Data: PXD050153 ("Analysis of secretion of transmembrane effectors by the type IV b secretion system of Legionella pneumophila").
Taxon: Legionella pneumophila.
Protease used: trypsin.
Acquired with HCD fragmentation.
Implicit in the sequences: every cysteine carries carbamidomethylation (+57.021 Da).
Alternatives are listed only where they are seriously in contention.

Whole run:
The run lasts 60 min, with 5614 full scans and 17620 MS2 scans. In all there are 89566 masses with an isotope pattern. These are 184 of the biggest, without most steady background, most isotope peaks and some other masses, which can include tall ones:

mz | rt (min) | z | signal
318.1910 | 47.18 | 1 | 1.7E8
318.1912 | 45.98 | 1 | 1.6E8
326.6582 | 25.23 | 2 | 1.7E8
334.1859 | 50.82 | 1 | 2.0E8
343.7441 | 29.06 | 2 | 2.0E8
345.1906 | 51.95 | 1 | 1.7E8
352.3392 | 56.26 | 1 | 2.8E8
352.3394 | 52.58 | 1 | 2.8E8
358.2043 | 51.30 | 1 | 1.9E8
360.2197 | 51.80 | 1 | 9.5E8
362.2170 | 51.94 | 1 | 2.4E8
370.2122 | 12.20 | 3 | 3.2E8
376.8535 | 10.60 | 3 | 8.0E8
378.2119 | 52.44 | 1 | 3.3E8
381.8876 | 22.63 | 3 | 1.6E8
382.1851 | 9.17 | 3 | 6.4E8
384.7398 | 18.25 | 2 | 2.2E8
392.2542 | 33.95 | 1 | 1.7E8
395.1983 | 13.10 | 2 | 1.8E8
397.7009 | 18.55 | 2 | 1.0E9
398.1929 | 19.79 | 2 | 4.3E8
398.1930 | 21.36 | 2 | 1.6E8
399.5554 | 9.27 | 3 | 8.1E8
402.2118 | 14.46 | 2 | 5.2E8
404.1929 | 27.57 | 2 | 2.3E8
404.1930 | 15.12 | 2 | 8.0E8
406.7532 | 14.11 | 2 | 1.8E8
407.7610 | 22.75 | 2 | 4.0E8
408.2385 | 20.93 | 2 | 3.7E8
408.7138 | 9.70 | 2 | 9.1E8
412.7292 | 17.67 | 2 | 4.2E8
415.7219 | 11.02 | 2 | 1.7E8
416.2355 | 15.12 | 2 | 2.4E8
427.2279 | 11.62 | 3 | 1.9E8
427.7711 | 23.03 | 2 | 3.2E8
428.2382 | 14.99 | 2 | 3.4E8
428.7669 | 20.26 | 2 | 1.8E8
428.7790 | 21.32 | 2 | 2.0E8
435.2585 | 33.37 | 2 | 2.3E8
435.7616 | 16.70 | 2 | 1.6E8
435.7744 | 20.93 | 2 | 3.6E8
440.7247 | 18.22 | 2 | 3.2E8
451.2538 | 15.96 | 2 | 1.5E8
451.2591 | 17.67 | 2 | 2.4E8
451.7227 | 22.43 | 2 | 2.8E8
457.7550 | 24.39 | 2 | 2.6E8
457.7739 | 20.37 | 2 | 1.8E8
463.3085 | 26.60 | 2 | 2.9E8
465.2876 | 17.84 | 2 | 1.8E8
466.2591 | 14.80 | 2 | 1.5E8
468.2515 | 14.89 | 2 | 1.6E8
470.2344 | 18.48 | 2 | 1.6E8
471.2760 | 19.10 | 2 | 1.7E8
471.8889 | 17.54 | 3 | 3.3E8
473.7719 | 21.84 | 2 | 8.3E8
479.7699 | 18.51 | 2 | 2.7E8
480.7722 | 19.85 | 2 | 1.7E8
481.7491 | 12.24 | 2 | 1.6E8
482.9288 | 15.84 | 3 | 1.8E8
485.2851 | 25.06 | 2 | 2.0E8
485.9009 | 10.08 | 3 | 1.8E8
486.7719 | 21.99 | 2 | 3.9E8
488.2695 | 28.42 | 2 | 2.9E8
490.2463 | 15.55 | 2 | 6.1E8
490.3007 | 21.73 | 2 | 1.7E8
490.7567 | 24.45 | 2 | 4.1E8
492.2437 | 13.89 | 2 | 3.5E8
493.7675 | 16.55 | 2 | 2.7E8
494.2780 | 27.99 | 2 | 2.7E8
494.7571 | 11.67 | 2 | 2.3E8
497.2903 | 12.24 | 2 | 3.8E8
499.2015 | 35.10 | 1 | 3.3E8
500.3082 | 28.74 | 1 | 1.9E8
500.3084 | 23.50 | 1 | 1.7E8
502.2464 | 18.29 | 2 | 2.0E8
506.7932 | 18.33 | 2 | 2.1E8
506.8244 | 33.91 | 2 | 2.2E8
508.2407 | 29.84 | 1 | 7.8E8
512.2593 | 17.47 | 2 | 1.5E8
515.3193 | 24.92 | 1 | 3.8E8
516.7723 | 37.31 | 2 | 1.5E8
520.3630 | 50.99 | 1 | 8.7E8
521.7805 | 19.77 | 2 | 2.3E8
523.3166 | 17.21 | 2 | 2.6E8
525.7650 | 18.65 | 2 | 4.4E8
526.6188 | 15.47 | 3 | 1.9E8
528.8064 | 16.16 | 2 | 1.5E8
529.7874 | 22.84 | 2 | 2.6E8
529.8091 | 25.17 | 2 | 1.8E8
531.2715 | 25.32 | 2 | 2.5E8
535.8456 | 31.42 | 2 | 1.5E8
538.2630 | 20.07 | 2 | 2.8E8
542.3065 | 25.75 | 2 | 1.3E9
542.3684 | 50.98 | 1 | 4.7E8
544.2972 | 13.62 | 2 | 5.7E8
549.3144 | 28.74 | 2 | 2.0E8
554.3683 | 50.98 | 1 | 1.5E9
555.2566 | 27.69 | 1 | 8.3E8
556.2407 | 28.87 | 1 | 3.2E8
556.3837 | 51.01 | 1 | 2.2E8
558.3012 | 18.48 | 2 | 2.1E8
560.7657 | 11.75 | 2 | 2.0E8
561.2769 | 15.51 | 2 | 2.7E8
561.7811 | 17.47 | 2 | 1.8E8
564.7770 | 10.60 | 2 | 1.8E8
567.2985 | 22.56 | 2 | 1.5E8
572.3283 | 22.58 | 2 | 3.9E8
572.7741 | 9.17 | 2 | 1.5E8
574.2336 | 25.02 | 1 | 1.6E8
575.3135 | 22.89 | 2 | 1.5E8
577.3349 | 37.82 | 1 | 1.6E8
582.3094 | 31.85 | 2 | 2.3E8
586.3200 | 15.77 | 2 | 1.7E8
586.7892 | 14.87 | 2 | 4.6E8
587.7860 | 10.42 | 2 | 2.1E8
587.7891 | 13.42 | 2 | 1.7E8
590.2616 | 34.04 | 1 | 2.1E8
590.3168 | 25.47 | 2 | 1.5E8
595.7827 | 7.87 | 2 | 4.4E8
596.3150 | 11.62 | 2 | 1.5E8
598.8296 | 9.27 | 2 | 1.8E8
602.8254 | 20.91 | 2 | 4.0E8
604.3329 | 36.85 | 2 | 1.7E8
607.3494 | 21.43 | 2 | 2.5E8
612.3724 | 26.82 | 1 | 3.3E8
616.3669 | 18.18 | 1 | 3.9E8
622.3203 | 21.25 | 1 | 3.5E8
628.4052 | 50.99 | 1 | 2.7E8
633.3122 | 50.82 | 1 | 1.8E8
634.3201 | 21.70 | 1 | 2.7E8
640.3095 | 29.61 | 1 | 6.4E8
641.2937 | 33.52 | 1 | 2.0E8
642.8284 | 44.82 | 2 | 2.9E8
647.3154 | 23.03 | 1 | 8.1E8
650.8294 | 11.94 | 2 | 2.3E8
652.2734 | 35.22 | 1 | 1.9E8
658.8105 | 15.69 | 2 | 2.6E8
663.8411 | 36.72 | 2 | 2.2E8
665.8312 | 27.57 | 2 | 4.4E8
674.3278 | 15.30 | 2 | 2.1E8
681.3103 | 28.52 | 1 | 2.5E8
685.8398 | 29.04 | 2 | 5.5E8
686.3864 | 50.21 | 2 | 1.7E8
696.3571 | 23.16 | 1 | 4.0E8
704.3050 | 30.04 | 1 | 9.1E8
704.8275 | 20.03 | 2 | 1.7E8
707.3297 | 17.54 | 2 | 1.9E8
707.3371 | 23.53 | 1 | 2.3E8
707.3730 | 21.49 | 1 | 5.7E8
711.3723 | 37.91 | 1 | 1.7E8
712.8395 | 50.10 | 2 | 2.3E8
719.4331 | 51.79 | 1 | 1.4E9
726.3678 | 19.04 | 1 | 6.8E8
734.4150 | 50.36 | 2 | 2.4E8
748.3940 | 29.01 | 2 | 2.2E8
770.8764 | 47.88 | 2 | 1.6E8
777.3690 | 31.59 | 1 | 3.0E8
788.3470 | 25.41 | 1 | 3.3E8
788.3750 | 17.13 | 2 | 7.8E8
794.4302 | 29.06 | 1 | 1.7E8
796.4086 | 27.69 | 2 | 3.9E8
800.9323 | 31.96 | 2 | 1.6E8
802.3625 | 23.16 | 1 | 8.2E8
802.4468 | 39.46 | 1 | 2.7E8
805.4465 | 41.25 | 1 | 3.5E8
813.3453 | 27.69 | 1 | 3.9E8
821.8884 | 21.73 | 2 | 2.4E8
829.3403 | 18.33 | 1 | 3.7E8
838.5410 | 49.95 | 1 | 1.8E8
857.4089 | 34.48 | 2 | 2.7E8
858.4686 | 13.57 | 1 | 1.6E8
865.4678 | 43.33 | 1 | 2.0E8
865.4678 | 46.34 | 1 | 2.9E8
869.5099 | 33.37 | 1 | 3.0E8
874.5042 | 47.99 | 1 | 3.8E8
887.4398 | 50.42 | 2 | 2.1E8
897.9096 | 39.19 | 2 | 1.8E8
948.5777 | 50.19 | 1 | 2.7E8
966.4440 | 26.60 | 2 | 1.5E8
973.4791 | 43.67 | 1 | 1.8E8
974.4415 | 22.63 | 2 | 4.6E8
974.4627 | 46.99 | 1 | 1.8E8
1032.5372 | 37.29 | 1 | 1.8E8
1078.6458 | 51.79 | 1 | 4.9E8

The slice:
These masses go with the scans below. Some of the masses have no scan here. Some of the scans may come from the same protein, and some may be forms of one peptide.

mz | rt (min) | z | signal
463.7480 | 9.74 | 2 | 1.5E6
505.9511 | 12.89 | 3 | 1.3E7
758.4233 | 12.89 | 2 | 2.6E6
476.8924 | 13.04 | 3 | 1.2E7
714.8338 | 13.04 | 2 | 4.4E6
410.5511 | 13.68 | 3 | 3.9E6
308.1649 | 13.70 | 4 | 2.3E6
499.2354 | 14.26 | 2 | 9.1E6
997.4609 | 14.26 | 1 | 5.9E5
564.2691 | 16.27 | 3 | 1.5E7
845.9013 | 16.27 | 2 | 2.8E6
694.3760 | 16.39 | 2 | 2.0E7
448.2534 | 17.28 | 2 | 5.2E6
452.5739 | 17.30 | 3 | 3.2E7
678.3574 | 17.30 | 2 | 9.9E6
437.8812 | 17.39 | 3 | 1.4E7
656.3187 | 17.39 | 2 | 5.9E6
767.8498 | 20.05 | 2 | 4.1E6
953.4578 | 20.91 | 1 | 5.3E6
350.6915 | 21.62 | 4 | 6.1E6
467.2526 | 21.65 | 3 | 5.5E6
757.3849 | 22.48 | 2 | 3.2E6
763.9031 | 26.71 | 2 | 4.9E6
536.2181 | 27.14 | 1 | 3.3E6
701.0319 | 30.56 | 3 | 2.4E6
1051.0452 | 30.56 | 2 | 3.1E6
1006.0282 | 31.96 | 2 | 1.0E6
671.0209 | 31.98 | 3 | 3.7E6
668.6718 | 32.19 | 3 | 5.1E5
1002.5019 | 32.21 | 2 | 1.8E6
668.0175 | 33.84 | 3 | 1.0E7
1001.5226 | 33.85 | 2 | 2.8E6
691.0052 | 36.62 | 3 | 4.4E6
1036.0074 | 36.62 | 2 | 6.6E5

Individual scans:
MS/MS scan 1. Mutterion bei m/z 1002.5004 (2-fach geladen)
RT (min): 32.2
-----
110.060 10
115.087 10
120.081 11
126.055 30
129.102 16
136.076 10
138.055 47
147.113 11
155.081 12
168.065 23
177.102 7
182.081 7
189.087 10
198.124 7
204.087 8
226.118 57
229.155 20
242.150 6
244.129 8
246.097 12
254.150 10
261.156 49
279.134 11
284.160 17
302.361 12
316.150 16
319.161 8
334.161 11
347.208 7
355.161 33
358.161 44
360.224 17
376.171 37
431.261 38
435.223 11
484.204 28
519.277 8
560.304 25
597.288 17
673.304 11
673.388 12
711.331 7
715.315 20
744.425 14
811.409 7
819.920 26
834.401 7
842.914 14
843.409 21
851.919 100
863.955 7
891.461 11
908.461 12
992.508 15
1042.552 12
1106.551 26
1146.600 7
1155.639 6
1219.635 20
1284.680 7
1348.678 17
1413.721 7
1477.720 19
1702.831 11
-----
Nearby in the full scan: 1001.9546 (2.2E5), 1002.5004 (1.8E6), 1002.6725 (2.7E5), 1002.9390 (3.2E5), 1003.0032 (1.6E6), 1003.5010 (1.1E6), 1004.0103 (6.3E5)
Proposed peptide: TSLPQEELNTM[+15.9949]ALEAVNK 99%
Fragment matches: 851.919 (y15++), 226.118 (PQ internal), 261.156 (y2), 431.261 (y4), 355.161 (PQE internal), 484.204 (PQEE internal), 819.920 (y15-CH4SO++), 1106.551 (y10), 560.304 (y5), 843.409 (y15-NH3++), 1219.635 (y11), 1477.720 (y13), 1348.678 (y12), 284.160 (b3-H2O), 360.224 (y3), 597.288 (PQEEL internal), 129.102 (y1-H2O), 992.508 (y9), 842.914 (y15-H2O++), 744.425 (y7), 1042.552 (y10-CH4SO), 908.461 (y16++), 673.388 (y6), 1702.831 (y15), 147.113 (y1), 891.461 (y8), 189.087 (b2), 244.129 (y2-NH3), 711.331 (PQEELN internal), 1284.680 (y12-CH4SO), 198.124 (PQ-CO internal), 1413.721 (y13-CH4SO), 1155.639 (y11-CH4SO)

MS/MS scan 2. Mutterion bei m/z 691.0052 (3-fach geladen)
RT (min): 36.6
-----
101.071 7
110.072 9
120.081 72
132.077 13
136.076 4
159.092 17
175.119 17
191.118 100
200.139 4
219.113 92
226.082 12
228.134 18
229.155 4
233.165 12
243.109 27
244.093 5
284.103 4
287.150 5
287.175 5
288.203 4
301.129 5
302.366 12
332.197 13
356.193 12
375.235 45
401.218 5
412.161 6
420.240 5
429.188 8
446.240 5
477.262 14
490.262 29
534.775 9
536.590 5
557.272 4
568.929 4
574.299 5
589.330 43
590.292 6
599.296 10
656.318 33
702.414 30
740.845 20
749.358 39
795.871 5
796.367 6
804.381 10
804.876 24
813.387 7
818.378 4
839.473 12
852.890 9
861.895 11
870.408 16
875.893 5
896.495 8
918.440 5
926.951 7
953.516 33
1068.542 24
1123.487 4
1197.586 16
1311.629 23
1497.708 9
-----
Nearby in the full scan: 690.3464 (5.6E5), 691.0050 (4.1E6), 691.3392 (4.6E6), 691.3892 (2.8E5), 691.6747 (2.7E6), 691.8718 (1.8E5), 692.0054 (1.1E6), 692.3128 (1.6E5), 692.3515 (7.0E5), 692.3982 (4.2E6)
Proposed peptide: AFINQWNEDGGHIVDSLR 99%
Fragment matches: 191.118 (a2), 219.113 (b2), 120.081 (immonium F), 375.235 (y3), 589.330 (y5), 749.358 (y13++), 656.318 (y12++), 953.516 (y9), 702.414 (y6), 490.262 (y4), 243.109 (NQ internal), 804.876 (y14-NH3++), 1068.542 (y10), 1311.629 (y12), 740.845 (y13-NH3++), 228.134 (IN internal), 175.119 (y1), 159.092 (immonium W), 1197.586 (y11), 870.408 (y15++), 477.262 (y9++), 332.197 (b3), 356.193 (INQ internal), 839.473 (y7), 226.082 (NE-H2O internal), 861.895 (y15-NH3++), 599.296 (y11++), 804.381 (y14-H2O++), 1497.708 (y13), 534.775 (y10++), 110.072 (immonium H), 896.495 (y8), 429.188 (NQW internal), 101.071 (immonium Q), 926.951 (y16++), 813.387 (y14++), 590.292 (y11-H2O++), 244.093 (NE internal), 301.129 (WN internal), 420.240 (y7++), 446.240 (b4), 918.440 (y16-NH3++), 574.299 (b5), 288.203 (y2), 557.272 (b5-NH3), 200.139 (IN-CO internal)

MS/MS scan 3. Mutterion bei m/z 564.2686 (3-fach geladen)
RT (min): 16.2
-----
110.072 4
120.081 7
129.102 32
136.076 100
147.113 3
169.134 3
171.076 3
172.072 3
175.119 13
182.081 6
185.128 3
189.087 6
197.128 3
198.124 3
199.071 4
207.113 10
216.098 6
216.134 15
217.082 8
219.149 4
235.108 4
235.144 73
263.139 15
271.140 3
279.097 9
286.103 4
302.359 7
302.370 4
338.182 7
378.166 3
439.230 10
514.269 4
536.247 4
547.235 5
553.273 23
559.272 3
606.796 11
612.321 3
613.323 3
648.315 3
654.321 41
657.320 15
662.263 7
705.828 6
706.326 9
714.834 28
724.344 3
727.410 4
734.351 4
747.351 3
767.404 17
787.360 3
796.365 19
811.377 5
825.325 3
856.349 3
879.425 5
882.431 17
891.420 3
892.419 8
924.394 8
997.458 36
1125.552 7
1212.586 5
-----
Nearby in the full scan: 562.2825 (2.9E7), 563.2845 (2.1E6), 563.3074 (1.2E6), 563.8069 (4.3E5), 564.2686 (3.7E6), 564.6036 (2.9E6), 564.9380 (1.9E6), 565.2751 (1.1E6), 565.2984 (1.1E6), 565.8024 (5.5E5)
Proposed peptide: VYDTSKDDITNTYR 99%
Fragment matches: 136.076 (immonium Y), 235.144 (a2), 654.321 (y5), 997.458 (y8), 714.834 (y12++), 553.273 (y4), 796.365 (y13++), 882.431 (y7), 767.404 (y6), 216.134 (SK internal), 657.320 (y11++), 263.139 (b2), 175.119 (y1), 606.796 (y10++), 439.230 (y3), 279.097 (YD internal), 706.326 (y12-NH3++), 217.082 (DT internal), 924.394 (b8), 1125.552 (y9), 338.182 (y2), 705.828 (y12-H2O++), 216.098 (TN internal), 189.087 (TS internal), 1212.586 (y10), 199.071 (DT-H2O internal), 536.247 (y4-NH3), 787.360 (y13-H2O++), 378.166 (b3), 198.124 (SK-H2O internal), 171.076 (TS-H2O internal), 648.315 (y11-H2O++)

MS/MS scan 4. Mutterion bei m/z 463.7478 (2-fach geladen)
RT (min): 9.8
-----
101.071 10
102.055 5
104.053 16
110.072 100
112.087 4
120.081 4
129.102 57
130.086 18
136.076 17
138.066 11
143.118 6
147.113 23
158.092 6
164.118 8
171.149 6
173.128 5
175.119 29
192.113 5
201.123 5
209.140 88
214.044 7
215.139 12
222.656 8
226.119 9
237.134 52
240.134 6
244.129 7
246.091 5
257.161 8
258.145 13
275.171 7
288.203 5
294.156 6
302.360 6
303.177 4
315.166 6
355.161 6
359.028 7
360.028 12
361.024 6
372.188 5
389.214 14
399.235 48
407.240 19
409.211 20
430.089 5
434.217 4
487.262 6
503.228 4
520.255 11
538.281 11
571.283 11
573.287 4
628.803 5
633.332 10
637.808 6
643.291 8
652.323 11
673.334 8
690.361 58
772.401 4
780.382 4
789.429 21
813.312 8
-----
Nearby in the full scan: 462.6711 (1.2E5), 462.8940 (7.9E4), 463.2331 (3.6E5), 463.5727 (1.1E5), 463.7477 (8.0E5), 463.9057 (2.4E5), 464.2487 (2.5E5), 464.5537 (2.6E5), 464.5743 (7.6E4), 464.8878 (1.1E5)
Proposed peptide: HVGIMNQK 99%
Fragment matches: 110.072 (immonium H), 209.140 (a2), 690.361 (y6), 129.102 (y1-H2O), 237.134 (b2), 147.113 (y1), 789.429 (y7), 407.240 (b4), 130.086 (y1-NH3), 104.053 (immonium M), 389.214 (y3), 258.145 (y2-NH3), 520.255 (y4), 538.281 (b5), 652.323 (b6), 101.071 (immonium Q), 257.161 (y2-H2O), 673.334 (y6-NH3), 275.171 (y2), 294.156 (b3), 246.091 (MN internal), 372.188 (y3-NH3), 503.228 (y4-NH3), 772.401 (y7-NH3), 780.382 (b7)

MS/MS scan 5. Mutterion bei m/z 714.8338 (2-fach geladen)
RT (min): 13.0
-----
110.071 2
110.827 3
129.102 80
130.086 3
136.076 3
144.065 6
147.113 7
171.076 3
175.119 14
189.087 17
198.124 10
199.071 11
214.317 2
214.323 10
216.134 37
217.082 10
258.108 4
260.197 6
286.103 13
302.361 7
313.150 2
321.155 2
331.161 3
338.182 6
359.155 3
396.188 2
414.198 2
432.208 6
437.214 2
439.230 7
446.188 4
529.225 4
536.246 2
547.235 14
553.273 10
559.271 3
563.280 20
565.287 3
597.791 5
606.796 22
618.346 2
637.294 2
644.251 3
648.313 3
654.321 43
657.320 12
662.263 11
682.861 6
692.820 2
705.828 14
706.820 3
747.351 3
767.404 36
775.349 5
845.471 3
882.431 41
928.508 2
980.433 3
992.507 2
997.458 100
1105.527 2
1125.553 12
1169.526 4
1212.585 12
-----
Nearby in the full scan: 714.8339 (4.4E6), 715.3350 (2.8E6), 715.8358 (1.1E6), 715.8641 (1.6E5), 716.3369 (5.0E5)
Compared with scan 3, this peptide measures about 262.13 Da lighter. The peaks in common include scan 3's y5, y6, y7, y8, y9, y10, y10++ and y11++. Shifted by that mass: scan 3's b8 to 662.263 (b6 here).
Proposed peptide: DTSKDDITNTYR 99%
Fragment matches: 997.458 (y8), 654.321 (y5), 882.431 (y7), 216.134 (SK internal), 767.404 (y6), 606.796 (y10++), 563.280 (y9++), 189.087 (a2), 175.119 (y1), 547.235 (b5), 705.828 (p-H2O++), 286.103 (b3-H2O), 1125.553 (y9), 657.320 (y11++), 1212.585 (y10), 199.071 (b2-H2O), 662.263 (b6), 217.082 (b2), 198.124 (SK-H2O internal), 553.273 (y4), 439.230 (y3), 432.208 (b4), 338.182 (y2), 597.791 (y10-H2O++), 775.349 (b7), 446.188 (SKDD internal), 529.225 (b5-H2O), 644.251 (b6-H2O), 331.161 (SKD internal), 359.155 (KDD internal), 980.433 (y8-NH3), 136.076 (immonium Y), 747.351 (a7), 648.313 (y11-H2O++), 536.246 (y4-NH3), 321.155 (y2-NH3), 637.294 (y5-NH3), 414.198 (b4-H2O), 313.150 (SKD-H2O internal)

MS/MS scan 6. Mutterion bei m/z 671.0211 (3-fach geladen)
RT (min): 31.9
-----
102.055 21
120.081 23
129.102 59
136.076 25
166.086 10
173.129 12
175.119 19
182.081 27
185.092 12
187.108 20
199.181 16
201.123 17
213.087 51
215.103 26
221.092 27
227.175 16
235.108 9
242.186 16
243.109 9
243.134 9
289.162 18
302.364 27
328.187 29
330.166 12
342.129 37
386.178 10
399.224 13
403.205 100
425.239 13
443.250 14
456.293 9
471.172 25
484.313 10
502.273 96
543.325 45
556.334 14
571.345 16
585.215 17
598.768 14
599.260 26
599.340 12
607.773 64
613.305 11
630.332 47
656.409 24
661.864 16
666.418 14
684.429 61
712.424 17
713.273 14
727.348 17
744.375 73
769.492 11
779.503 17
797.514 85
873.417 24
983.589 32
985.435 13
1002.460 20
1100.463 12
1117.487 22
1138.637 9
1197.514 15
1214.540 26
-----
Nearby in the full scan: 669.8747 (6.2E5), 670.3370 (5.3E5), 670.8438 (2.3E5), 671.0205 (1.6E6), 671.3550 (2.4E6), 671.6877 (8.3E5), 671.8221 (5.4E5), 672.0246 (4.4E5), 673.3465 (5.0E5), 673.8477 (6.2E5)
Proposed peptide: IKLESLLPDEENQVNNR 98%
Fragment matches: 403.205 (y3), 502.273 (y4), 797.514 (b7), 744.375 (y6), 607.773 (y10++), 684.429 (b6), 213.087 (PD internal), 630.332 (y5), 342.129 (PDE internal), 1214.540 (y10), 599.260 (y10-NH3++), 471.172 (PDEE internal), 873.417 (y7), 1117.487 (y9), 102.055 (immonium E), 1002.460 (y8), 175.119 (y1), 289.162 (y2), 779.503 (b7-H2O), 201.123 (SL internal), 585.215 (PDEEN internal), 727.348 (y6-NH3), 571.345 (b5), 199.181 (LL-CO internal), 227.175 (LL internal), 242.186 (b2), 1197.514 (y10-NH3), 443.250 (LESL internal), 666.418 (b6-H2O), 598.768 (y10-H2O++), 713.273 (PDEENQ internal), 985.435 (y8-NH3), 330.166 (LES internal), 173.129 (SL-CO internal), 1100.463 (y9-NH3), 185.092 (PD-CO internal), 613.305 (y5-NH3), 484.313 (b4), 386.178 (y3-NH3), 1138.637 (b10), 243.109 (NQ internal), 243.134 (LE internal)

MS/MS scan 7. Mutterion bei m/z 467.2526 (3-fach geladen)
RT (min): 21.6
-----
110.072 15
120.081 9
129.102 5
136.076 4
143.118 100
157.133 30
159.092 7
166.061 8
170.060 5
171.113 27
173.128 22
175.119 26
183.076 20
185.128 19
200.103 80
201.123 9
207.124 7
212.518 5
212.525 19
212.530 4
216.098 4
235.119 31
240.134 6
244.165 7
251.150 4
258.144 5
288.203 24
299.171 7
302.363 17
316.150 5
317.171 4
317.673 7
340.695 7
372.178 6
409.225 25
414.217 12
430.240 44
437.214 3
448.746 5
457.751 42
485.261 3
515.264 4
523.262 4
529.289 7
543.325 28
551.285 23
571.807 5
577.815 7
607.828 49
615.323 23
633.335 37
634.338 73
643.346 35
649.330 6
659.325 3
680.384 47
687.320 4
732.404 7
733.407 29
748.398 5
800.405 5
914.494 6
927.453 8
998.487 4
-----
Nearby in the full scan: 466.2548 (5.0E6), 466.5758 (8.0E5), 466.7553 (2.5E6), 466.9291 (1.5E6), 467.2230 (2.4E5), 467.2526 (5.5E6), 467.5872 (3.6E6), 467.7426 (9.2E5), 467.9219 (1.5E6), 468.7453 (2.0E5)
Proposed peptide: GLSLDPHHLPSAR 99%
Fragment matches: 143.118 (a2), 680.384 (y6), 430.240 (y4), 457.751 (y8++), 543.325 (y5), 171.113 (b2), 175.119 (y1), 409.225 (y7++), 615.323 (y11++), 110.072 (immonium H), 340.695 (y6++), 914.494 (y8), 372.178 (PHH internal), 240.134 (b3-H2O), 571.807 (y10++), 316.150 (SLD internal), 448.746 (y8-H2O++), 258.144 (b3), 515.264 (y9++), 485.261 (PHHL internal)

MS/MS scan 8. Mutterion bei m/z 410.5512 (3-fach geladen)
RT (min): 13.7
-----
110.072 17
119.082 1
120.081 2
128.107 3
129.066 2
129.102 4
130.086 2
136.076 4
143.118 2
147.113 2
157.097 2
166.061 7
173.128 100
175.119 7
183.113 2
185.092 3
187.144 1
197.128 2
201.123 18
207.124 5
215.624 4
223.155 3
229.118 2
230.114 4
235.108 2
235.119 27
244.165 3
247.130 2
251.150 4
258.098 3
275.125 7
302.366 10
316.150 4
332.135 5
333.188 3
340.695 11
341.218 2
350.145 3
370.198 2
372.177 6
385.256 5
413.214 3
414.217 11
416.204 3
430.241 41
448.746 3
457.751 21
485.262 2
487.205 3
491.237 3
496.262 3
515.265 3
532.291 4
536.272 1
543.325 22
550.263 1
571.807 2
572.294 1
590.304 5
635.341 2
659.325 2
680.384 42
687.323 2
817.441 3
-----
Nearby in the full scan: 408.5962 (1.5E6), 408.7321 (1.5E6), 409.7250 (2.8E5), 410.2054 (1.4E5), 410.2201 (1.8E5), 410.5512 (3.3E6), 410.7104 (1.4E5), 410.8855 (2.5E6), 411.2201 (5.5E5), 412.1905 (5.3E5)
Compared with scan 7, this peptide measures about 170.10 Da lighter. Shared peaks include that scan's y1, y4, y5, y6, y6++, y8++, y9++ and y10++.
Proposed peptide: SLDPHHLPSAR 99%
Fragment matches: 173.128 (a2), 680.384 (y6), 430.241 (y4), 235.119 (PH internal), 543.325 (y5), 457.751 (y8++), 201.123 (b2), 110.072 (immonium H), 340.695 (y6++), 175.119 (y1), 275.125 (HH internal), 372.177 (PHH internal), 207.124 (PH-CO internal), 251.150 (HL internal), 215.624 (y4++), 316.150 (b3), 817.441 (y7), 448.746 (y8-H2O++), 223.155 (HL-CO internal), 333.188 (y3), 350.145 (DPH internal), 515.265 (y9++), 487.205 (DPHH internal), 413.214 (y4-NH3), 185.092 (PS internal), 229.118 (LD internal), 485.262 (PHHL internal), 687.323 (b6), 157.097 (PS-CO internal), 183.113 (b2-H2O), 659.325 (a6), 571.807 (y10++), 247.130 (HH-CO internal), 550.263 (b5)

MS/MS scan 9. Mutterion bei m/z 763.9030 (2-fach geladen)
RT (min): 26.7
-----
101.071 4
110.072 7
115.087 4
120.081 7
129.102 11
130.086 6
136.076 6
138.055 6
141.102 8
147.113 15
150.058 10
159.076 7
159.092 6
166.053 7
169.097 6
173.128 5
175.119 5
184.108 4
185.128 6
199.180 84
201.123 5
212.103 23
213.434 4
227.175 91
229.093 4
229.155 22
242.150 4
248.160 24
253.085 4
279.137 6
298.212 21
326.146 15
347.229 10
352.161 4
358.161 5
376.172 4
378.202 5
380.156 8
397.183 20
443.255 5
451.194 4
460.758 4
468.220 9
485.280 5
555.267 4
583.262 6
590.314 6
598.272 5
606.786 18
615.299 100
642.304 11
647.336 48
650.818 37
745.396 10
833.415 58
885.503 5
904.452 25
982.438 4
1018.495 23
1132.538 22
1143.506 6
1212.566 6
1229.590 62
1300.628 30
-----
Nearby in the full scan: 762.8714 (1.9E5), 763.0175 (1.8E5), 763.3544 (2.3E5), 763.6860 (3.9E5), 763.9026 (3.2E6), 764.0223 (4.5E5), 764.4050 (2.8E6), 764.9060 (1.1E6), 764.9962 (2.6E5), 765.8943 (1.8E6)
Proposed peptide: IIAPNNAWGNEVTK 99%
Fragment matches: 615.299 (y11++), 227.175 (b2), 199.180 (a2), 1229.590 (y11), 833.415 (y7), 647.336 (y6), 650.818 (y12++), 1300.628 (y12), 904.452 (y8), 248.160 (y2), 212.103 (PN internal), 1018.495 (y9), 1132.538 (y10), 298.212 (b3), 397.183 (APNN internal), 606.786 (y11-NH3++), 326.146 (PNN internal), 147.113 (y1), 642.304 (y12-NH3++), 129.102 (y1-H2O), 347.229 (y3), 141.102 (AP-CO internal), 169.097 (AP internal), 583.262 (PNNAW internal), 159.092 (immonium W), 1212.566 (y11-NH3), 130.086 (y1-NH3), 185.128 (IA internal), 590.314 (y5), 201.123 (VT internal), 173.128 (VT-CO internal), 229.093 (NN internal), 184.108 (PN-CO internal)

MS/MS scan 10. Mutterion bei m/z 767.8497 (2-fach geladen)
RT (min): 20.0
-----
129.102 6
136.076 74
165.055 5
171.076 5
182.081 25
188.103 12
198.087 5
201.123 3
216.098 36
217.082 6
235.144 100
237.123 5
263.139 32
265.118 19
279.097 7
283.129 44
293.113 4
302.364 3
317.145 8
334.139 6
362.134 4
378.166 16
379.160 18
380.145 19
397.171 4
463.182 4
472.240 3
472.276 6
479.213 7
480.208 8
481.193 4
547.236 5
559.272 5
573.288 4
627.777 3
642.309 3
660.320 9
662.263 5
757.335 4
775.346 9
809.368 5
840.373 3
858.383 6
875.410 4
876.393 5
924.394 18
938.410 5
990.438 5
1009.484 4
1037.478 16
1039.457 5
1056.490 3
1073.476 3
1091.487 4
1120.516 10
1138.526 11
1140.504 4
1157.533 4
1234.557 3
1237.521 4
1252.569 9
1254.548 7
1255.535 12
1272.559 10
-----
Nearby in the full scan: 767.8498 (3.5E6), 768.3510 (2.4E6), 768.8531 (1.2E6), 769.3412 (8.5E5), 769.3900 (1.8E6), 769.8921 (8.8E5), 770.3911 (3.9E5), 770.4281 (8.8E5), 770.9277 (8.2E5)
Against scan 3, the neutral mass is about 156.10 Da lighter. The peaks in common include scan 3's b2, b3 and b8. Shifted by that mass: that scan's y2 to 182.081 (y1 here), y3 to 283.129 (y2 here), y4 to 397.171 (y3 here), y10 to 1056.490 (y9 here).
Proposed peptide: VYDTSKDDITNTY 99%
Fragment matches: 235.144 (a2), 136.076 (immonium Y), 283.129 (y2), 216.098 (TN internal), 263.139 (b2), 182.081 (y1), 380.145 (y3-NH3), 265.118 (y2-H2O), 379.160 (y3-H2O), 924.394 (b8), 378.166 (b3), 1037.478 (b9), 188.103 (TN-CO internal), 1255.535 (y11-NH3), 1138.526 (b10), 1120.516 (b10-H2O), 1272.559 (y11), 1252.569 (b11), 317.145 (TNT internal), 480.208 (y4-H2O), 1254.548 (y11-H2O), 279.097 (YD internal), 479.213 (b4), 217.082 (DT internal), 1039.457 (y9-NH3), 809.368 (b7), 198.087 (TN-H2O internal), 1009.484 (a9), 481.193 (y4-NH3), 397.171 (y3), 1140.504 (y10-NH3), 1157.533 (y10), 1056.490 (y9), 472.240 (KDDI internal), 1234.557 (b11-H2O), 627.777 (y11-H2O++)

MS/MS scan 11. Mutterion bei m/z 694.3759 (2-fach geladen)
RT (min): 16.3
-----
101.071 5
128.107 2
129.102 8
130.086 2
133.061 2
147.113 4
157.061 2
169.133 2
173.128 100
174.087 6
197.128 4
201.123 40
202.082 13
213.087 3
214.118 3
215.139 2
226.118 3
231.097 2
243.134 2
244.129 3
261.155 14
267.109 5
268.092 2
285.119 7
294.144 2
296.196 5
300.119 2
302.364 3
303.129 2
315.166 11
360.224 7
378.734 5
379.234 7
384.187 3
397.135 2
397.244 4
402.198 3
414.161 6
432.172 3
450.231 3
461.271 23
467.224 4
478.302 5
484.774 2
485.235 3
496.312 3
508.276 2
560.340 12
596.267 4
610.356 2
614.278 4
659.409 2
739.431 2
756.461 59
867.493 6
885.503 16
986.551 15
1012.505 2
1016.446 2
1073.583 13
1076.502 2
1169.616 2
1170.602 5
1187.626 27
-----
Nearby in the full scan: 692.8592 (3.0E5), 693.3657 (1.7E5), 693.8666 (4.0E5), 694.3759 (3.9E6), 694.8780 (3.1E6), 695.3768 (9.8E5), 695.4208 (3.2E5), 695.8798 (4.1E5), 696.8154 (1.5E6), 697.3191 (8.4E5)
Proposed peptide: TVNSTEPVVTVNK 99%
Fragment matches: 173.128 (a2), 756.461 (y7), 201.123 (b2), 1187.626 (y11), 461.271 (y4), 885.503 (y8), 986.551 (y9), 261.155 (y2), 202.082 (NS internal), 1073.583 (y10), 560.340 (y5), 315.166 (b3), 129.102 (y1-H2O), 285.119 (NST-H2O internal), 360.224 (y3), 174.087 (NS-CO internal), 867.493 (y8-H2O), 378.734 (y7++), 296.196 (PVV internal), 1170.602 (y11-NH3), 397.244 (PVVT internal), 147.113 (y1), 197.128 (PV internal), 614.278 (b6-H2O), 213.087 (TE-H2O internal), 402.198 (b4), 214.118 (VN internal), 244.129 (y2-NH3), 384.187 (b4-H2O), 485.235 (b5-H2O), 432.172 (NSTE internal), 496.312 (PVVTV internal), 484.774 (y9-H2O++), 1169.616 (y11-H2O), 231.097 (TE internal), 130.086 (y1-NH3), 659.409 (y6), 739.431 (y7-NH3), 169.133 (PV-CO internal), 303.129 (NST internal), 610.356 (PVVTVN internal)

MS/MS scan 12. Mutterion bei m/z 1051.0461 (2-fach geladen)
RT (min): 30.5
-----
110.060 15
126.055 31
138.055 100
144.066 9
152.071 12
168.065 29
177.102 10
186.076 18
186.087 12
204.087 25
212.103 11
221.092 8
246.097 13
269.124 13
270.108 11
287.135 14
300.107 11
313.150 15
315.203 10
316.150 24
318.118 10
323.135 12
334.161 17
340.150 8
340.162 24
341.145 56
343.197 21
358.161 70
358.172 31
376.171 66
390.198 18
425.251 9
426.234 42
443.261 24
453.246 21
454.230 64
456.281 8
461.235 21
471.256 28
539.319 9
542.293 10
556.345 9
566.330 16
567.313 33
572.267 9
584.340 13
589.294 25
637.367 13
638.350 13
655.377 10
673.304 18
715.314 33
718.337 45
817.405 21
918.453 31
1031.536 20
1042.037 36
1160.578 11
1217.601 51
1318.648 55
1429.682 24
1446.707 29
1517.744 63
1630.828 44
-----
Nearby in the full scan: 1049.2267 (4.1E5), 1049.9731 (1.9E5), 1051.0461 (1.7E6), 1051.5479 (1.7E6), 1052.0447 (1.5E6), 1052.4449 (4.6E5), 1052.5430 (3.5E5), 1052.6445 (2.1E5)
Proposed peptide: QGTAILAQTGELTVEQANEK 99%
Fragment matches: 454.230 (b5-NH3), 1517.744 (y14), 341.145 (b4-NH3), 1318.648 (y12), 1217.601 (y11), 718.337 (y6), 1630.828 (y15), 1042.037 (p-H2O++), 567.313 (b6-NH3), 918.453 (y8), 358.172 (b4), 1446.707 (y13), 471.256 (b5), 589.294 (y5), 340.162 (b4-H2O), 1429.682 (y13-NH3), 443.261 (a5), 461.235 (y4), 817.405 (y7), 343.197 (GTAI internal), 453.246 (b5-H2O), 1031.536 (y9), 390.198 (y3), 566.330 (b6-H2O), 287.135 (b3), 584.340 (b6), 638.350 (b7-NH3), 269.124 (b3-H2O), 637.367 (b7-H2O), 186.087 (b2), 270.108 (b3-NH3), 1160.578 (y10), 655.377 (b7), 572.267 (y5-NH3), 556.345 (a6)

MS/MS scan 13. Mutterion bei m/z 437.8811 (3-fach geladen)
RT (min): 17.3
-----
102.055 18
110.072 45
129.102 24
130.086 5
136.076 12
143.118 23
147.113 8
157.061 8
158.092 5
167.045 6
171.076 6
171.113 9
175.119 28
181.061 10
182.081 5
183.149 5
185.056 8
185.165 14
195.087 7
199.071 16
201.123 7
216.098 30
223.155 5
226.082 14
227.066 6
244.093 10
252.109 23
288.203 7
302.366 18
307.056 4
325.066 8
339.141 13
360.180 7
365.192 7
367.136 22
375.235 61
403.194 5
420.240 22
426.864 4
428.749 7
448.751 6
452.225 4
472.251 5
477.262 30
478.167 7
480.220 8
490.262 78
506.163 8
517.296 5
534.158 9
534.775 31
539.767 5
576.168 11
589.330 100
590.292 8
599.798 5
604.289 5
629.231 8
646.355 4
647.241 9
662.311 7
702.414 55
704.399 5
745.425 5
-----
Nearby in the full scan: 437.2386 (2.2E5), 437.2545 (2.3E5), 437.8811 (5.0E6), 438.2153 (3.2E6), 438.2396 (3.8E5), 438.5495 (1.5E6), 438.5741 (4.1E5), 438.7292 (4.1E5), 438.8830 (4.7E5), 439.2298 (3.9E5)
Against scan 2, the neutral mass is about 759.37 Da lighter. Recurring here: that scan's y2, y3, y4, y5, y6, y7++, y9++ and y10++.
Proposed peptide: NEDGGHIVDSLR 99%
Fragment matches: 589.330 (y5), 490.262 (y4), 375.235 (y3), 702.414 (y6), 110.072 (immonium H), 534.775 (y10++), 477.262 (y9++), 216.098 (a2), 175.119 (y1), 252.109 (GGH internal), 367.136 (DGGH internal), 420.240 (y7++), 102.055 (immonium E), 226.082 (b2-H2O), 244.093 (b2), 590.292 (y11-H2O++), 288.203 (y2), 365.192 (GGHI internal), 195.087 (GH internal), 201.123 (SL internal), 448.751 (y8++), 227.066 (b2-NH3), 158.092 (y1-NH3), 472.251 (y4-H2O)

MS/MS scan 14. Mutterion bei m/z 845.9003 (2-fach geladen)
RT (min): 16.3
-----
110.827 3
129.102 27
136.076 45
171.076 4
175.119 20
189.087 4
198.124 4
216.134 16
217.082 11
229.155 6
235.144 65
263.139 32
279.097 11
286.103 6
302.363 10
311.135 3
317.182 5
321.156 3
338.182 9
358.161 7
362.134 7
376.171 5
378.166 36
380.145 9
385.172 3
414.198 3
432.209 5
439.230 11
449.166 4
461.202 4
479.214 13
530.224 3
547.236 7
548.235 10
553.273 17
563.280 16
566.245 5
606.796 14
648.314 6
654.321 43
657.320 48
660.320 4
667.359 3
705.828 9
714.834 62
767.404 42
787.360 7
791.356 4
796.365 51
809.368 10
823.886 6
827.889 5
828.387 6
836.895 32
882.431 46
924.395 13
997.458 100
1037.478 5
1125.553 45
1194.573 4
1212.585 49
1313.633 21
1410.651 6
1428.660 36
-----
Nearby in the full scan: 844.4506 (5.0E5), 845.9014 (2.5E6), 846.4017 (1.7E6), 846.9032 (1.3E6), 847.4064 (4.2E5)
Same neutral mass as scan 3, in a different charge state and at about the same time. Shared peaks include scan 3's y7, y8, y9, y10, y10++, y11++, y12++ and y13++.
Proposed peptide: VYDTSKDDITNTYR 99%
Fragment matches: 997.458 (y8), 235.144 (a2), 714.834 (y12++), 796.365 (y13++), 1212.585 (y10), 657.320 (y11++), 882.431 (y7), 136.076 (immonium Y), 1125.553 (y9), 654.321 (y5), 767.404 (y6), 378.166 (b3), 1428.660 (y12), 263.139 (b2), 836.895 (p-H2O++), 1313.633 (y11), 175.119 (y1), 553.273 (y4), 216.134 (SK internal), 563.280 (y9++), 606.796 (y10++), 924.395 (b8), 479.214 (b4), 217.082 (DT internal), 279.097 (YD internal), 439.230 (y3), 548.235 (b5-H2O), 809.368 (b7), 338.182 (y2), 380.145 (YDT internal), 705.828 (y12-H2O++), 362.134 (YDT-H2O internal), 787.360 (y13-H2O++), 648.314 (y11-H2O++), 1410.651 (y12-H2O), 432.209 (DTSK internal), 1037.478 (b9), 317.182 (TSK internal), 566.245 (b5), 189.087 (TS internal), 791.356 (b7-H2O), 461.202 (b4-H2O), 198.124 (SK-H2O internal), 1194.573 (y10-H2O), 171.076 (TS-H2O internal), 321.156 (y2-NH3)

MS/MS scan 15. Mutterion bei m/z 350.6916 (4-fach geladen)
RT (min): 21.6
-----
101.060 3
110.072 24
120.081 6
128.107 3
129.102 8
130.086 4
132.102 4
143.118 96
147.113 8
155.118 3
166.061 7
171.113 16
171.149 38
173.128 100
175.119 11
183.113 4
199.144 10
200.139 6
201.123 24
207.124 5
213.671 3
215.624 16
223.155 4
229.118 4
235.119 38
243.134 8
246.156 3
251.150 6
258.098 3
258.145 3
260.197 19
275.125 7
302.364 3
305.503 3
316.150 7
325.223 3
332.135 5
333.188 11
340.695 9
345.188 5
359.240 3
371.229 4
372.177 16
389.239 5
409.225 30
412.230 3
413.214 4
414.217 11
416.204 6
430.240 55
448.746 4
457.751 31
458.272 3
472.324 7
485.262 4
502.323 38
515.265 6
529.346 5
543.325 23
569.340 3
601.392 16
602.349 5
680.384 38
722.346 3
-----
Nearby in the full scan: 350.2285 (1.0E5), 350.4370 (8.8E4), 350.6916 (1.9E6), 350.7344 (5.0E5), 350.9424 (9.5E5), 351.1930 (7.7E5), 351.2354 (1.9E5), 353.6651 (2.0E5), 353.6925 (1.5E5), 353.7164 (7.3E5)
Same neutral mass as scan 7, in a different charge state and at about the same time. Recurring here: that scan's y1, y4, y5, y6, y6++, y7++, y8++ and y9++.
Proposed peptide: GLSLDPHHLPSAR 99%
Fragment matches: 173.128 (LS-CO internal), 143.118 (a2), 430.240 (y4), 235.119 (PH internal), 680.384 (y6), 457.751 (y8++), 409.225 (y7++), 201.123 (LS internal), 110.072 (immonium H), 543.325 (y5), 372.177 (PHH internal), 171.113 (b2), 215.624 (y4++), 333.188 (y3), 175.119 (y1), 340.695 (y6++), 275.125 (HH internal), 316.150 (SLD internal), 251.150 (HL internal), 515.265 (y9++), 207.124 (PH-CO internal), 485.262 (PHHL internal), 448.746 (y8-H2O++), 229.118 (LD internal), 413.214 (y4-NH3), 371.229 (b4), 223.155 (HL-CO internal), 183.113 (LS-H2O internal), 246.156 (y2), 305.503 (y8+++), 258.145 (b3), 412.230 (y4-H2O)

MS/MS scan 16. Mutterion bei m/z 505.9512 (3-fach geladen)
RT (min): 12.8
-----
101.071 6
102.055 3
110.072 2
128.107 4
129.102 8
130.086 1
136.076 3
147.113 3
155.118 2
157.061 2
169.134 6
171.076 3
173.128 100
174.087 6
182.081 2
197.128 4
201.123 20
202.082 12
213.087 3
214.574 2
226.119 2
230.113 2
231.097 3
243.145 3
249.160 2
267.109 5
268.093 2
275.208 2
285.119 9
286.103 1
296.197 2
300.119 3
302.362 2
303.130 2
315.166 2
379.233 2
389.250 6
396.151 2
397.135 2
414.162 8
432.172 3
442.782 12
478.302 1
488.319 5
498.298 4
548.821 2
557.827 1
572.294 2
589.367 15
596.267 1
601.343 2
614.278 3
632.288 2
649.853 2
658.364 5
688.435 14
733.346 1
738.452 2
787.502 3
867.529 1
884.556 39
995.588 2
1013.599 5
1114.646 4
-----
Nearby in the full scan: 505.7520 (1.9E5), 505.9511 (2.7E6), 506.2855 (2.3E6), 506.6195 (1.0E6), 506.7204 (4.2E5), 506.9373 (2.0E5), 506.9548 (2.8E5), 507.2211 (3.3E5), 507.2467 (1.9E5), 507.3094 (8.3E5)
Compared with scan 11, this peptide measures about 128.09 Da heavier. Shared peaks include that scan's b2, b3 and y1. Shifted by that mass: that scan's y2 to 389.250 (y3 here), y3 to 488.319 (y4 here), y4 to 589.367 (y5 here), y5 to 688.435 (y6 here), y6 to 787.502 (y7 here).
Proposed peptide: TVNSTEPVVTVNKK 99%
Fragment matches: 173.128 (a2), 884.556 (y8), 201.123 (b2), 589.367 (y5), 688.435 (y6), 442.782 (y8++), 202.082 (NS internal), 285.119 (NST-H2O internal), 129.102 (y1-H2O), 174.087 (NS-CO internal), 389.250 (y3), 169.134 (PV-CO internal), 1013.599 (y9), 658.364 (y12++), 488.319 (y4), 197.128 (PV internal), 1114.646 (y10), 498.298 (y9-H2O++), 231.097 (TE internal), 614.278 (b6-H2O), 102.055 (immonium E), 243.145 (NK internal), 787.502 (y7), 147.113 (y1), 213.087 (TE-H2O internal), 432.172 (NSTE internal), 632.288 (b6), 303.130 (NST internal), 315.166 (b3), 995.588 (y9-H2O), 275.208 (y2), 601.343 (y11++), 548.821 (y10-H2O++), 296.197 (PVV internal), 649.853 (y12-NH3++), 867.529 (y8-NH3), 557.827 (y10++), 130.086 (y1-NH3)

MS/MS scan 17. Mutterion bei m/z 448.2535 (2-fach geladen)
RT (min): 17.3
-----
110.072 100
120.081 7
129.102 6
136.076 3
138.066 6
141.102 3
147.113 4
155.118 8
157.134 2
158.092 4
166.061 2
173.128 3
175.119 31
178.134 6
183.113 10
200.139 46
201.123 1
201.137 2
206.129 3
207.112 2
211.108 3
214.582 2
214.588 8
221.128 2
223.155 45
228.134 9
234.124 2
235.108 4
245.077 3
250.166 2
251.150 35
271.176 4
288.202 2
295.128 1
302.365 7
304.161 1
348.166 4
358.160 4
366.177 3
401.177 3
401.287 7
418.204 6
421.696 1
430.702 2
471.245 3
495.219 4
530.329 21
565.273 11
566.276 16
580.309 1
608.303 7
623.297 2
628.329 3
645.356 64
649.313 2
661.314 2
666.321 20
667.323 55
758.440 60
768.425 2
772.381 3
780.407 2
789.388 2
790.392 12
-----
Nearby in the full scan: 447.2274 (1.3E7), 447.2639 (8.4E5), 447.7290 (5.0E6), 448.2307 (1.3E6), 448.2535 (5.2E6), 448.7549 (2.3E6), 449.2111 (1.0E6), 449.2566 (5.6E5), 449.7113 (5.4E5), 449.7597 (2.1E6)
Proposed peptide: DIHEIIR 90%
Fragment matches: 110.072 (immonium H), 175.119 (y1), 530.329 (y4), 401.287 (y3), 608.303 (b5), 271.176 (y2-NH3), 158.092 (y1-NH3), 495.219 (b4), 348.166 (b3-H2O), 366.177 (b3), 211.108 (b2-H2O), 288.202 (y2), 580.309 (a5), 201.123 (a2)

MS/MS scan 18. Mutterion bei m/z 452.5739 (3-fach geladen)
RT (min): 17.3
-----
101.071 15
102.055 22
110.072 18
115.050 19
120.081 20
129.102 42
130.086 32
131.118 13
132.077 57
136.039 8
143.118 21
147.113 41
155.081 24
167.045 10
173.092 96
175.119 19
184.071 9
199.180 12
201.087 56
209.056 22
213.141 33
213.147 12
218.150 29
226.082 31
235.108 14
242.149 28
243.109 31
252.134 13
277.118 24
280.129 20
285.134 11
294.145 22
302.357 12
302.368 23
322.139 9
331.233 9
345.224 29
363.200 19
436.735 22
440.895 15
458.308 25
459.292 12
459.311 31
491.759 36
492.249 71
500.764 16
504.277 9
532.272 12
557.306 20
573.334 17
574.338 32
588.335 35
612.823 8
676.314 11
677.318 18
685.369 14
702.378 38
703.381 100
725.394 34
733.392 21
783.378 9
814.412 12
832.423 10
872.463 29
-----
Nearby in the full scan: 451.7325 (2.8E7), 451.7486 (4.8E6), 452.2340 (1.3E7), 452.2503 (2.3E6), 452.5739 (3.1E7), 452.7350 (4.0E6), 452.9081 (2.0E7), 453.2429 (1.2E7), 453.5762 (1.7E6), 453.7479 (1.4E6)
Proposed peptide: NQIQFHEQLAK 99%
Fragment matches: 492.249 (y8-NH3++), 129.102 (y1-H2O), 147.113 (y1), 491.759 (y8-H2O++), 588.335 (y5), 725.394 (y6), 130.086 (y1-NH3), 226.082 (b2-NH3), 243.109 (b2), 872.463 (y7), 218.150 (y2), 102.055 (immonium E), 436.735 (y7++), 557.306 (y9++), 120.081 (immonium F), 363.200 (y6++), 110.072 (immonium H), 500.764 (y8++), 101.071 (immonium Q), 459.292 (y4), 331.233 (y3), 612.823 (y10-NH3++)

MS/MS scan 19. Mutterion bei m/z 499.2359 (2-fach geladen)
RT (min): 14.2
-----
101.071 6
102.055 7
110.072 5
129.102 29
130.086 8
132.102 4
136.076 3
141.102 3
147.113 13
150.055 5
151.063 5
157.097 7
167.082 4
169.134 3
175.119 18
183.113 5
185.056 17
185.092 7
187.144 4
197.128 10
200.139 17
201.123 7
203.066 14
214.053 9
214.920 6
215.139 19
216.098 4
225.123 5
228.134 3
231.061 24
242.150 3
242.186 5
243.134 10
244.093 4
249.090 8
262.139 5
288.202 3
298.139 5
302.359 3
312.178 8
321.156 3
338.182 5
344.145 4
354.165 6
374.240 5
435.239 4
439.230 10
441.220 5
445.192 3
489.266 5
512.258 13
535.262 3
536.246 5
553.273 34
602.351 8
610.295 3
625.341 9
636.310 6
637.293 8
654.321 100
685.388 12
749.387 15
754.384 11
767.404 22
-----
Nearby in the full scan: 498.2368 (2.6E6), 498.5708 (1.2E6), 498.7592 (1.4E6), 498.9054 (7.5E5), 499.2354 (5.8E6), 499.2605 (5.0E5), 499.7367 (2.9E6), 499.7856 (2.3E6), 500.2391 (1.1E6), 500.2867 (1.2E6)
Against scan 5, this peptide measures about 431.20 Da lighter. Recurring here: scan 5's y1, y2, y3, y4, y5 and y6. Shifted by that mass: scan 5's b6 to 231.061 (b2 here), b7 to 344.145 (b3 here).
Proposed peptide: DDITNTYR 90%
Fragment matches: 654.321 (y5), 553.273 (y4), 231.061 (b2), 767.404 (y6), 215.139 (IT internal), 175.119 (y1), 749.387 (y6-H2O), 203.066 (a2), 197.128 (IT-H2O internal), 439.230 (y3), 637.293 (y5-NH3), 636.310 (y5-H2O), 338.182 (y2), 536.246 (y4-NH3), 216.098 (TN internal), 187.144 (IT-CO internal), 344.145 (b3), 321.156 (y2-NH3), 136.076 (immonium Y), 445.192 (b4), 535.262 (y4-H2O)

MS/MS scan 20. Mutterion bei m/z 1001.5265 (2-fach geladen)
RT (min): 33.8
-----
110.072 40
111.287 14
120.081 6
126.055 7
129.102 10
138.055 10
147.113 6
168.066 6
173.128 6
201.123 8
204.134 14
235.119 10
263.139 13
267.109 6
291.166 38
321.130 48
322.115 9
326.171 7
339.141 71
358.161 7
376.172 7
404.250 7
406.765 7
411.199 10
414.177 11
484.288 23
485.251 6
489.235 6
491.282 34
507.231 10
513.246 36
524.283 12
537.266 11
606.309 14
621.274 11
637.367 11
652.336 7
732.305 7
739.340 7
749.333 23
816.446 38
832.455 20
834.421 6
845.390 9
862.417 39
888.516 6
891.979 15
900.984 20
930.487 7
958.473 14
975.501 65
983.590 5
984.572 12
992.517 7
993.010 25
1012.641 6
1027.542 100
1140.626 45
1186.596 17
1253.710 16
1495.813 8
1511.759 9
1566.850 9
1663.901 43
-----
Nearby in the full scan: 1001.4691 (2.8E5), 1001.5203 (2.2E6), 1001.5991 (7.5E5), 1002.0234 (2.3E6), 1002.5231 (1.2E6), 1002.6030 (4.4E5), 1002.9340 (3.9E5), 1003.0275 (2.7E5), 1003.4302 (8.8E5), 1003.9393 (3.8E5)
Proposed peptide: SNHPANQILPNPLDSISGK 99%
Fragment matches: 1027.542 (y10), 339.141 (b3), 975.501 (b9), 321.130 (b3-H2O), 1140.626 (y11), 1663.901 (y16), 110.072 (immonium H), 862.417 (b8), 291.166 (y3), 816.446 (y8), 491.282 (y5), 993.010 (p-NH3++), 749.333 (b7), 900.984 (y17++), 832.455 (y16++), 1186.596 (b11), 1253.710 (y12), 891.979 (y17-H2O++), 958.473 (b9-NH3), 606.309 (y6), 204.134 (y2), 524.283 (PANQI internal), 537.266 (PNPLD internal), 621.274 (b6), 637.367 (PANQIL internal), 507.231 (b5), 235.119 (HP internal), 411.199 (PANQ internal), 129.102 (y1-H2O), 845.390 (b8-NH3), 1511.759 (b14), 1566.850 (y15), 322.115 (b3-NH3), 201.123 (SI internal), 1495.813 (y14), 732.305 (b7-NH3), 992.517 (p-H2O++), 930.487 (y9), 326.171 (PLD internal), 404.250 (y4), 173.128 (SI-CO internal), 834.421 (a8), 147.113 (y1)

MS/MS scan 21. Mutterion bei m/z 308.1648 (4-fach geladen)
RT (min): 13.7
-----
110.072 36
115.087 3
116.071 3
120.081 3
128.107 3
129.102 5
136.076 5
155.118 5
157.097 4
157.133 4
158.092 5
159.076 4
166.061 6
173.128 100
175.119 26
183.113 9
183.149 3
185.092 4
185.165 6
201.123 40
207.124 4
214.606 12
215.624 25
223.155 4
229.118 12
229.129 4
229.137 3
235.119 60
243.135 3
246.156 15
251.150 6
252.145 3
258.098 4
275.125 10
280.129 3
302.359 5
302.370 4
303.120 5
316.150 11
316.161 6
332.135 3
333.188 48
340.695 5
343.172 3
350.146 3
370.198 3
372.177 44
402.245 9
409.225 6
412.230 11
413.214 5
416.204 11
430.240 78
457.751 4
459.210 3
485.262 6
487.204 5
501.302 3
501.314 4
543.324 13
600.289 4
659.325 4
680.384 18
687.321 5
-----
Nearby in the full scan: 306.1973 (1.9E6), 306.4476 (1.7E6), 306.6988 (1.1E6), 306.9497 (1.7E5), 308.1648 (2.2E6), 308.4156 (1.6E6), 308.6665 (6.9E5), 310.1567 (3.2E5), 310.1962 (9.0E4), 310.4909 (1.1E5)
Same neutral mass as scan 8, at another charge and at about the same time. The peaks in common include scan 8's y1, y3, y4, y4++, y5, y6, y6++ and y8++.
Proposed peptide: SLDPHHLPSAR 99%
Fragment matches: 173.128 (a2), 430.240 (y4), 235.119 (PH internal), 333.188 (y3), 372.177 (PHH internal), 201.123 (b2), 110.072 (immonium H), 175.119 (y1), 215.624 (y4++), 680.384 (y6), 246.156 (y2), 543.324 (y5), 229.118 (LD internal), 316.150 (b3), 412.230 (y4-H2O), 275.125 (HH internal), 183.113 (b2-H2O), 251.150 (HL internal), 409.225 (y7++), 485.262 (PHHL internal), 316.161 (y3-NH3), 413.214 (y4-NH3), 487.204 (DPHH internal), 340.695 (y6++), 687.321 (b6), 158.092 (y1-NH3), 207.124 (PH-CO internal), 185.092 (PS internal), 223.155 (HL-CO internal), 229.129 (y2-NH3), 457.751 (y8++), 659.325 (a6), 157.097 (PS-CO internal), 159.076 (SA internal), 350.146 (DPH internal)

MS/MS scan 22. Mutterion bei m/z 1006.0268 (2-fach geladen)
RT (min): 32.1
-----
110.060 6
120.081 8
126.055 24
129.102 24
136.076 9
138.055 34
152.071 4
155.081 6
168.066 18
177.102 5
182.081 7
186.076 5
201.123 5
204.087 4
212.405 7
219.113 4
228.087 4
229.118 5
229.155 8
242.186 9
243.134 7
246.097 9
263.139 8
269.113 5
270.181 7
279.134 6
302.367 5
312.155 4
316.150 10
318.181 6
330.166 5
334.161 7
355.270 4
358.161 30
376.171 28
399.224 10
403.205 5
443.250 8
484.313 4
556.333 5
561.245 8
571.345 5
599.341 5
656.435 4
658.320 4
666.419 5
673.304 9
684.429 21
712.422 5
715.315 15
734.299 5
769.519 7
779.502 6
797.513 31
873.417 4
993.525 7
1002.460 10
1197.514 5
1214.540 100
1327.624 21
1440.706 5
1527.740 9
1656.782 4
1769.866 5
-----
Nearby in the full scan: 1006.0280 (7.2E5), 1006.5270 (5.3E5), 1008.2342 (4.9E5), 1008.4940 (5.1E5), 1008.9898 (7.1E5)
Same neutral mass as scan 6, in a different charge state and at about the same time. Recurring here: that scan's b4, b5, b6, b7, y3, y7, y8 and y10.
Proposed peptide: IKLESLLPDEENQVNNR 99%
Fragment matches: 1214.540 (y10), 797.513 (b7), 1327.624 (y11), 684.429 (b6), 1002.460 (y8), 242.186 (b2), 1527.740 (y13), 443.250 (LESL internal), 769.519 (a7), 779.502 (b7-H2O), 1769.866 (y15), 403.205 (y3), 571.345 (b5), 1197.514 (y10-NH3), 1440.706 (y12), 330.166 (LES internal), 666.419 (b6-H2O), 355.270 (b3), 484.313 (b4), 1656.782 (y14), 873.417 (y7), 656.435 (a6), 312.155 (LES-H2O internal)

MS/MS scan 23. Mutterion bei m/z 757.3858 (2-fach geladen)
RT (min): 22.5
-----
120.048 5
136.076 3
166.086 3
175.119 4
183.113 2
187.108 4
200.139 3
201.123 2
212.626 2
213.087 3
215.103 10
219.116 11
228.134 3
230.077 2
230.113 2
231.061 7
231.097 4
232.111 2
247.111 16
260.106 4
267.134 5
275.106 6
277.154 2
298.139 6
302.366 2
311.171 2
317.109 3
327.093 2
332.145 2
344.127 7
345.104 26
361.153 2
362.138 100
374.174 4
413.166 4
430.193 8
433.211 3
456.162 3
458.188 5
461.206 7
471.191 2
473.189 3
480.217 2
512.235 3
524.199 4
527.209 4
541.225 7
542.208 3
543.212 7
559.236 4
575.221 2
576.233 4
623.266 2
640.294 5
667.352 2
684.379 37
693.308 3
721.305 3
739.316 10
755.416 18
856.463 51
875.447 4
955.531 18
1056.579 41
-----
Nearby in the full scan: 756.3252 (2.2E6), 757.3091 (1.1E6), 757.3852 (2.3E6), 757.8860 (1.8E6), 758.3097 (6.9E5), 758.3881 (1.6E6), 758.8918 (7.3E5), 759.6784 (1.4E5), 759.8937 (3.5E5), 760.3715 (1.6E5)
Proposed peptide: DDNITVTAPNGQIR 99%
Fragment matches: 856.463 (y8), 1056.579 (y10), 684.379 (y6), 345.104 (b3), 955.531 (y9), 755.416 (y7), 430.193 (a4), 541.225 (b5-H2O), 231.061 (b2), 458.188 (b4), 640.294 (b6-H2O), 559.236 (b5), 175.119 (y1), 200.139 (NI-CO internal), 317.109 (a3), 228.134 (NI internal), 542.208 (b5-NH3), 201.123 (TV internal), 183.113 (TV-H2O internal), 327.093 (b3-H2O), 667.352 (y6-NH3), 230.077 (DN internal)

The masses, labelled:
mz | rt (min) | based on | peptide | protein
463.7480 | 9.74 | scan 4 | HVGIMNQK | Cytochrome c biogenesis protein CcmG, thiol-disulfide interchange protein DsbE (A0A128IFX1)
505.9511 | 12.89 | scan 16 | TVNSTEPVVTVNKK | Lipoprotein (Q5ZR88)
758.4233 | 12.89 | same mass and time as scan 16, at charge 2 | TVNSTEPVVTVNKK | Lipoprotein (Q5ZR88)
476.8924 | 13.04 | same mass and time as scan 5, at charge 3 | DTSKDDITNTYR | Lipoprotein (Q5ZR88)
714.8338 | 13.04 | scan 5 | DTSKDDITNTYR | Lipoprotein (Q5ZR88)
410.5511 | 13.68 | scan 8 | SLDPHHLPSAR | Cytochrome c biogenesis protein CcmG, thiol-disulfide interchange protein DsbE (A0A128IFX1)
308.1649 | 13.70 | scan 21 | SLDPHHLPSAR | Cytochrome c biogenesis protein CcmG, thiol-disulfide interchange protein DsbE (A0A128IFX1)
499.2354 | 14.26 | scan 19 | DDITNTYR | Lipoprotein (Q5ZR88)
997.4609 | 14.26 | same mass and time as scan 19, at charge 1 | DDITNTYR | Lipoprotein (Q5ZR88)
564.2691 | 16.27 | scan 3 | VYDTSKDDITNTYR | Lipoprotein (Q5ZR88)
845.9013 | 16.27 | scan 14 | VYDTSKDDITNTYR | Lipoprotein (Q5ZR88)
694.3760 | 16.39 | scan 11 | TVNSTEPVVTVNK | Lipoprotein (Q5ZR88)
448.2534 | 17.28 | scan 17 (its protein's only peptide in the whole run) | DIHEIIR | lem6 (rests on one peptide)
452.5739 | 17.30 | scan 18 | NQIQFHEQLAK | Lipoprotein (Q5ZR88)
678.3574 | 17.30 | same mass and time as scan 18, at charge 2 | NQIQFHEQLAK | Lipoprotein (Q5ZR88)
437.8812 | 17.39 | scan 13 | NEDGGHIVDSLR | Lipoprotein (Q5ZR88)
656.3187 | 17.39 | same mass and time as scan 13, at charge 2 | NEDGGHIVDSLR | Lipoprotein (Q5ZR88)
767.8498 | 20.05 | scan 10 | VYDTSKDDITNTY | Lipoprotein (Q5ZR88)
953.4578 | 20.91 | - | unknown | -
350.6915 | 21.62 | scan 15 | GLSLDPHHLPSAR | Cytochrome c biogenesis protein CcmG, thiol-disulfide interchange protein DsbE (A0A128IFX1)
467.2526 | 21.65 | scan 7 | GLSLDPHHLPSAR | Cytochrome c biogenesis protein CcmG, thiol-disulfide interchange protein DsbE (A0A128IFX1)
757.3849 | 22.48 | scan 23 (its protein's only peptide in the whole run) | DDNITVTAPNGQIR | ABC transporter permease (A0A2S6F1T0) (rests on one peptide)
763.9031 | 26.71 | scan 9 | IIAPNNAWGNEVTK | Lipoprotein (Q5ZR88)
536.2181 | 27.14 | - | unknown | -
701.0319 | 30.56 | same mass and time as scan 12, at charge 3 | QGTAILAQTGELTVEQANEK | Lipoprotein (Q5ZR88)
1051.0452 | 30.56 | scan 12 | QGTAILAQTGELTVEQANEK | Lipoprotein (Q5ZR88)
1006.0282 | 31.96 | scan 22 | IKLESLLPDEENQVNNR | Lipoprotein (Q5ZR88)
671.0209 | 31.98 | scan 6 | IKLESLLPDEENQVNNR | Lipoprotein (Q5ZR88)
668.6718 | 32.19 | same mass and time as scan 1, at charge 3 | TSLPQEELNTM[+15.9949]ALEAVNK | Lipoprotein (Q5ZR88)
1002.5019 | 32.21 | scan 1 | TSLPQEELNTM[+15.9949]ALEAVNK | Lipoprotein (Q5ZR88)
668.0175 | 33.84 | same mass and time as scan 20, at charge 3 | SNHPANQILPNPLDSISGK | Lipoprotein (Q5ZR88)
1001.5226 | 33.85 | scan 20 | SNHPANQILPNPLDSISGK | Lipoprotein (Q5ZR88)
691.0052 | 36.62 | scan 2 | AFINQWNEDGGHIVDSLR | Lipoprotein (Q5ZR88)
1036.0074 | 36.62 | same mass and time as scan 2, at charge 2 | AFINQWNEDGGHIVDSLR | Lipoprotein (Q5ZR88)

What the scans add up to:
- Scans 1, 2, 3, 5, 6, 9, 10, 11, 12, 13, 14, 16, 18, 19, 20 and 22: 14 peptides of Lipoprotein (lpg2995, Q5ZR88). These scans cover residues 26-39, 82-101, 135-145, 161-177, 185-202, 237-255, 301-314 and 387-418 of its 603 residues.
- Scans 4, 7, 8, 15 and 21: 3 peptides of Cytochrome c biogenesis protein CcmG, thiol-disulfide interchange protein DsbE (trxA_1, A0A128IFX1). These scans cover residues 24-36 and 154-161 of its 177 residues.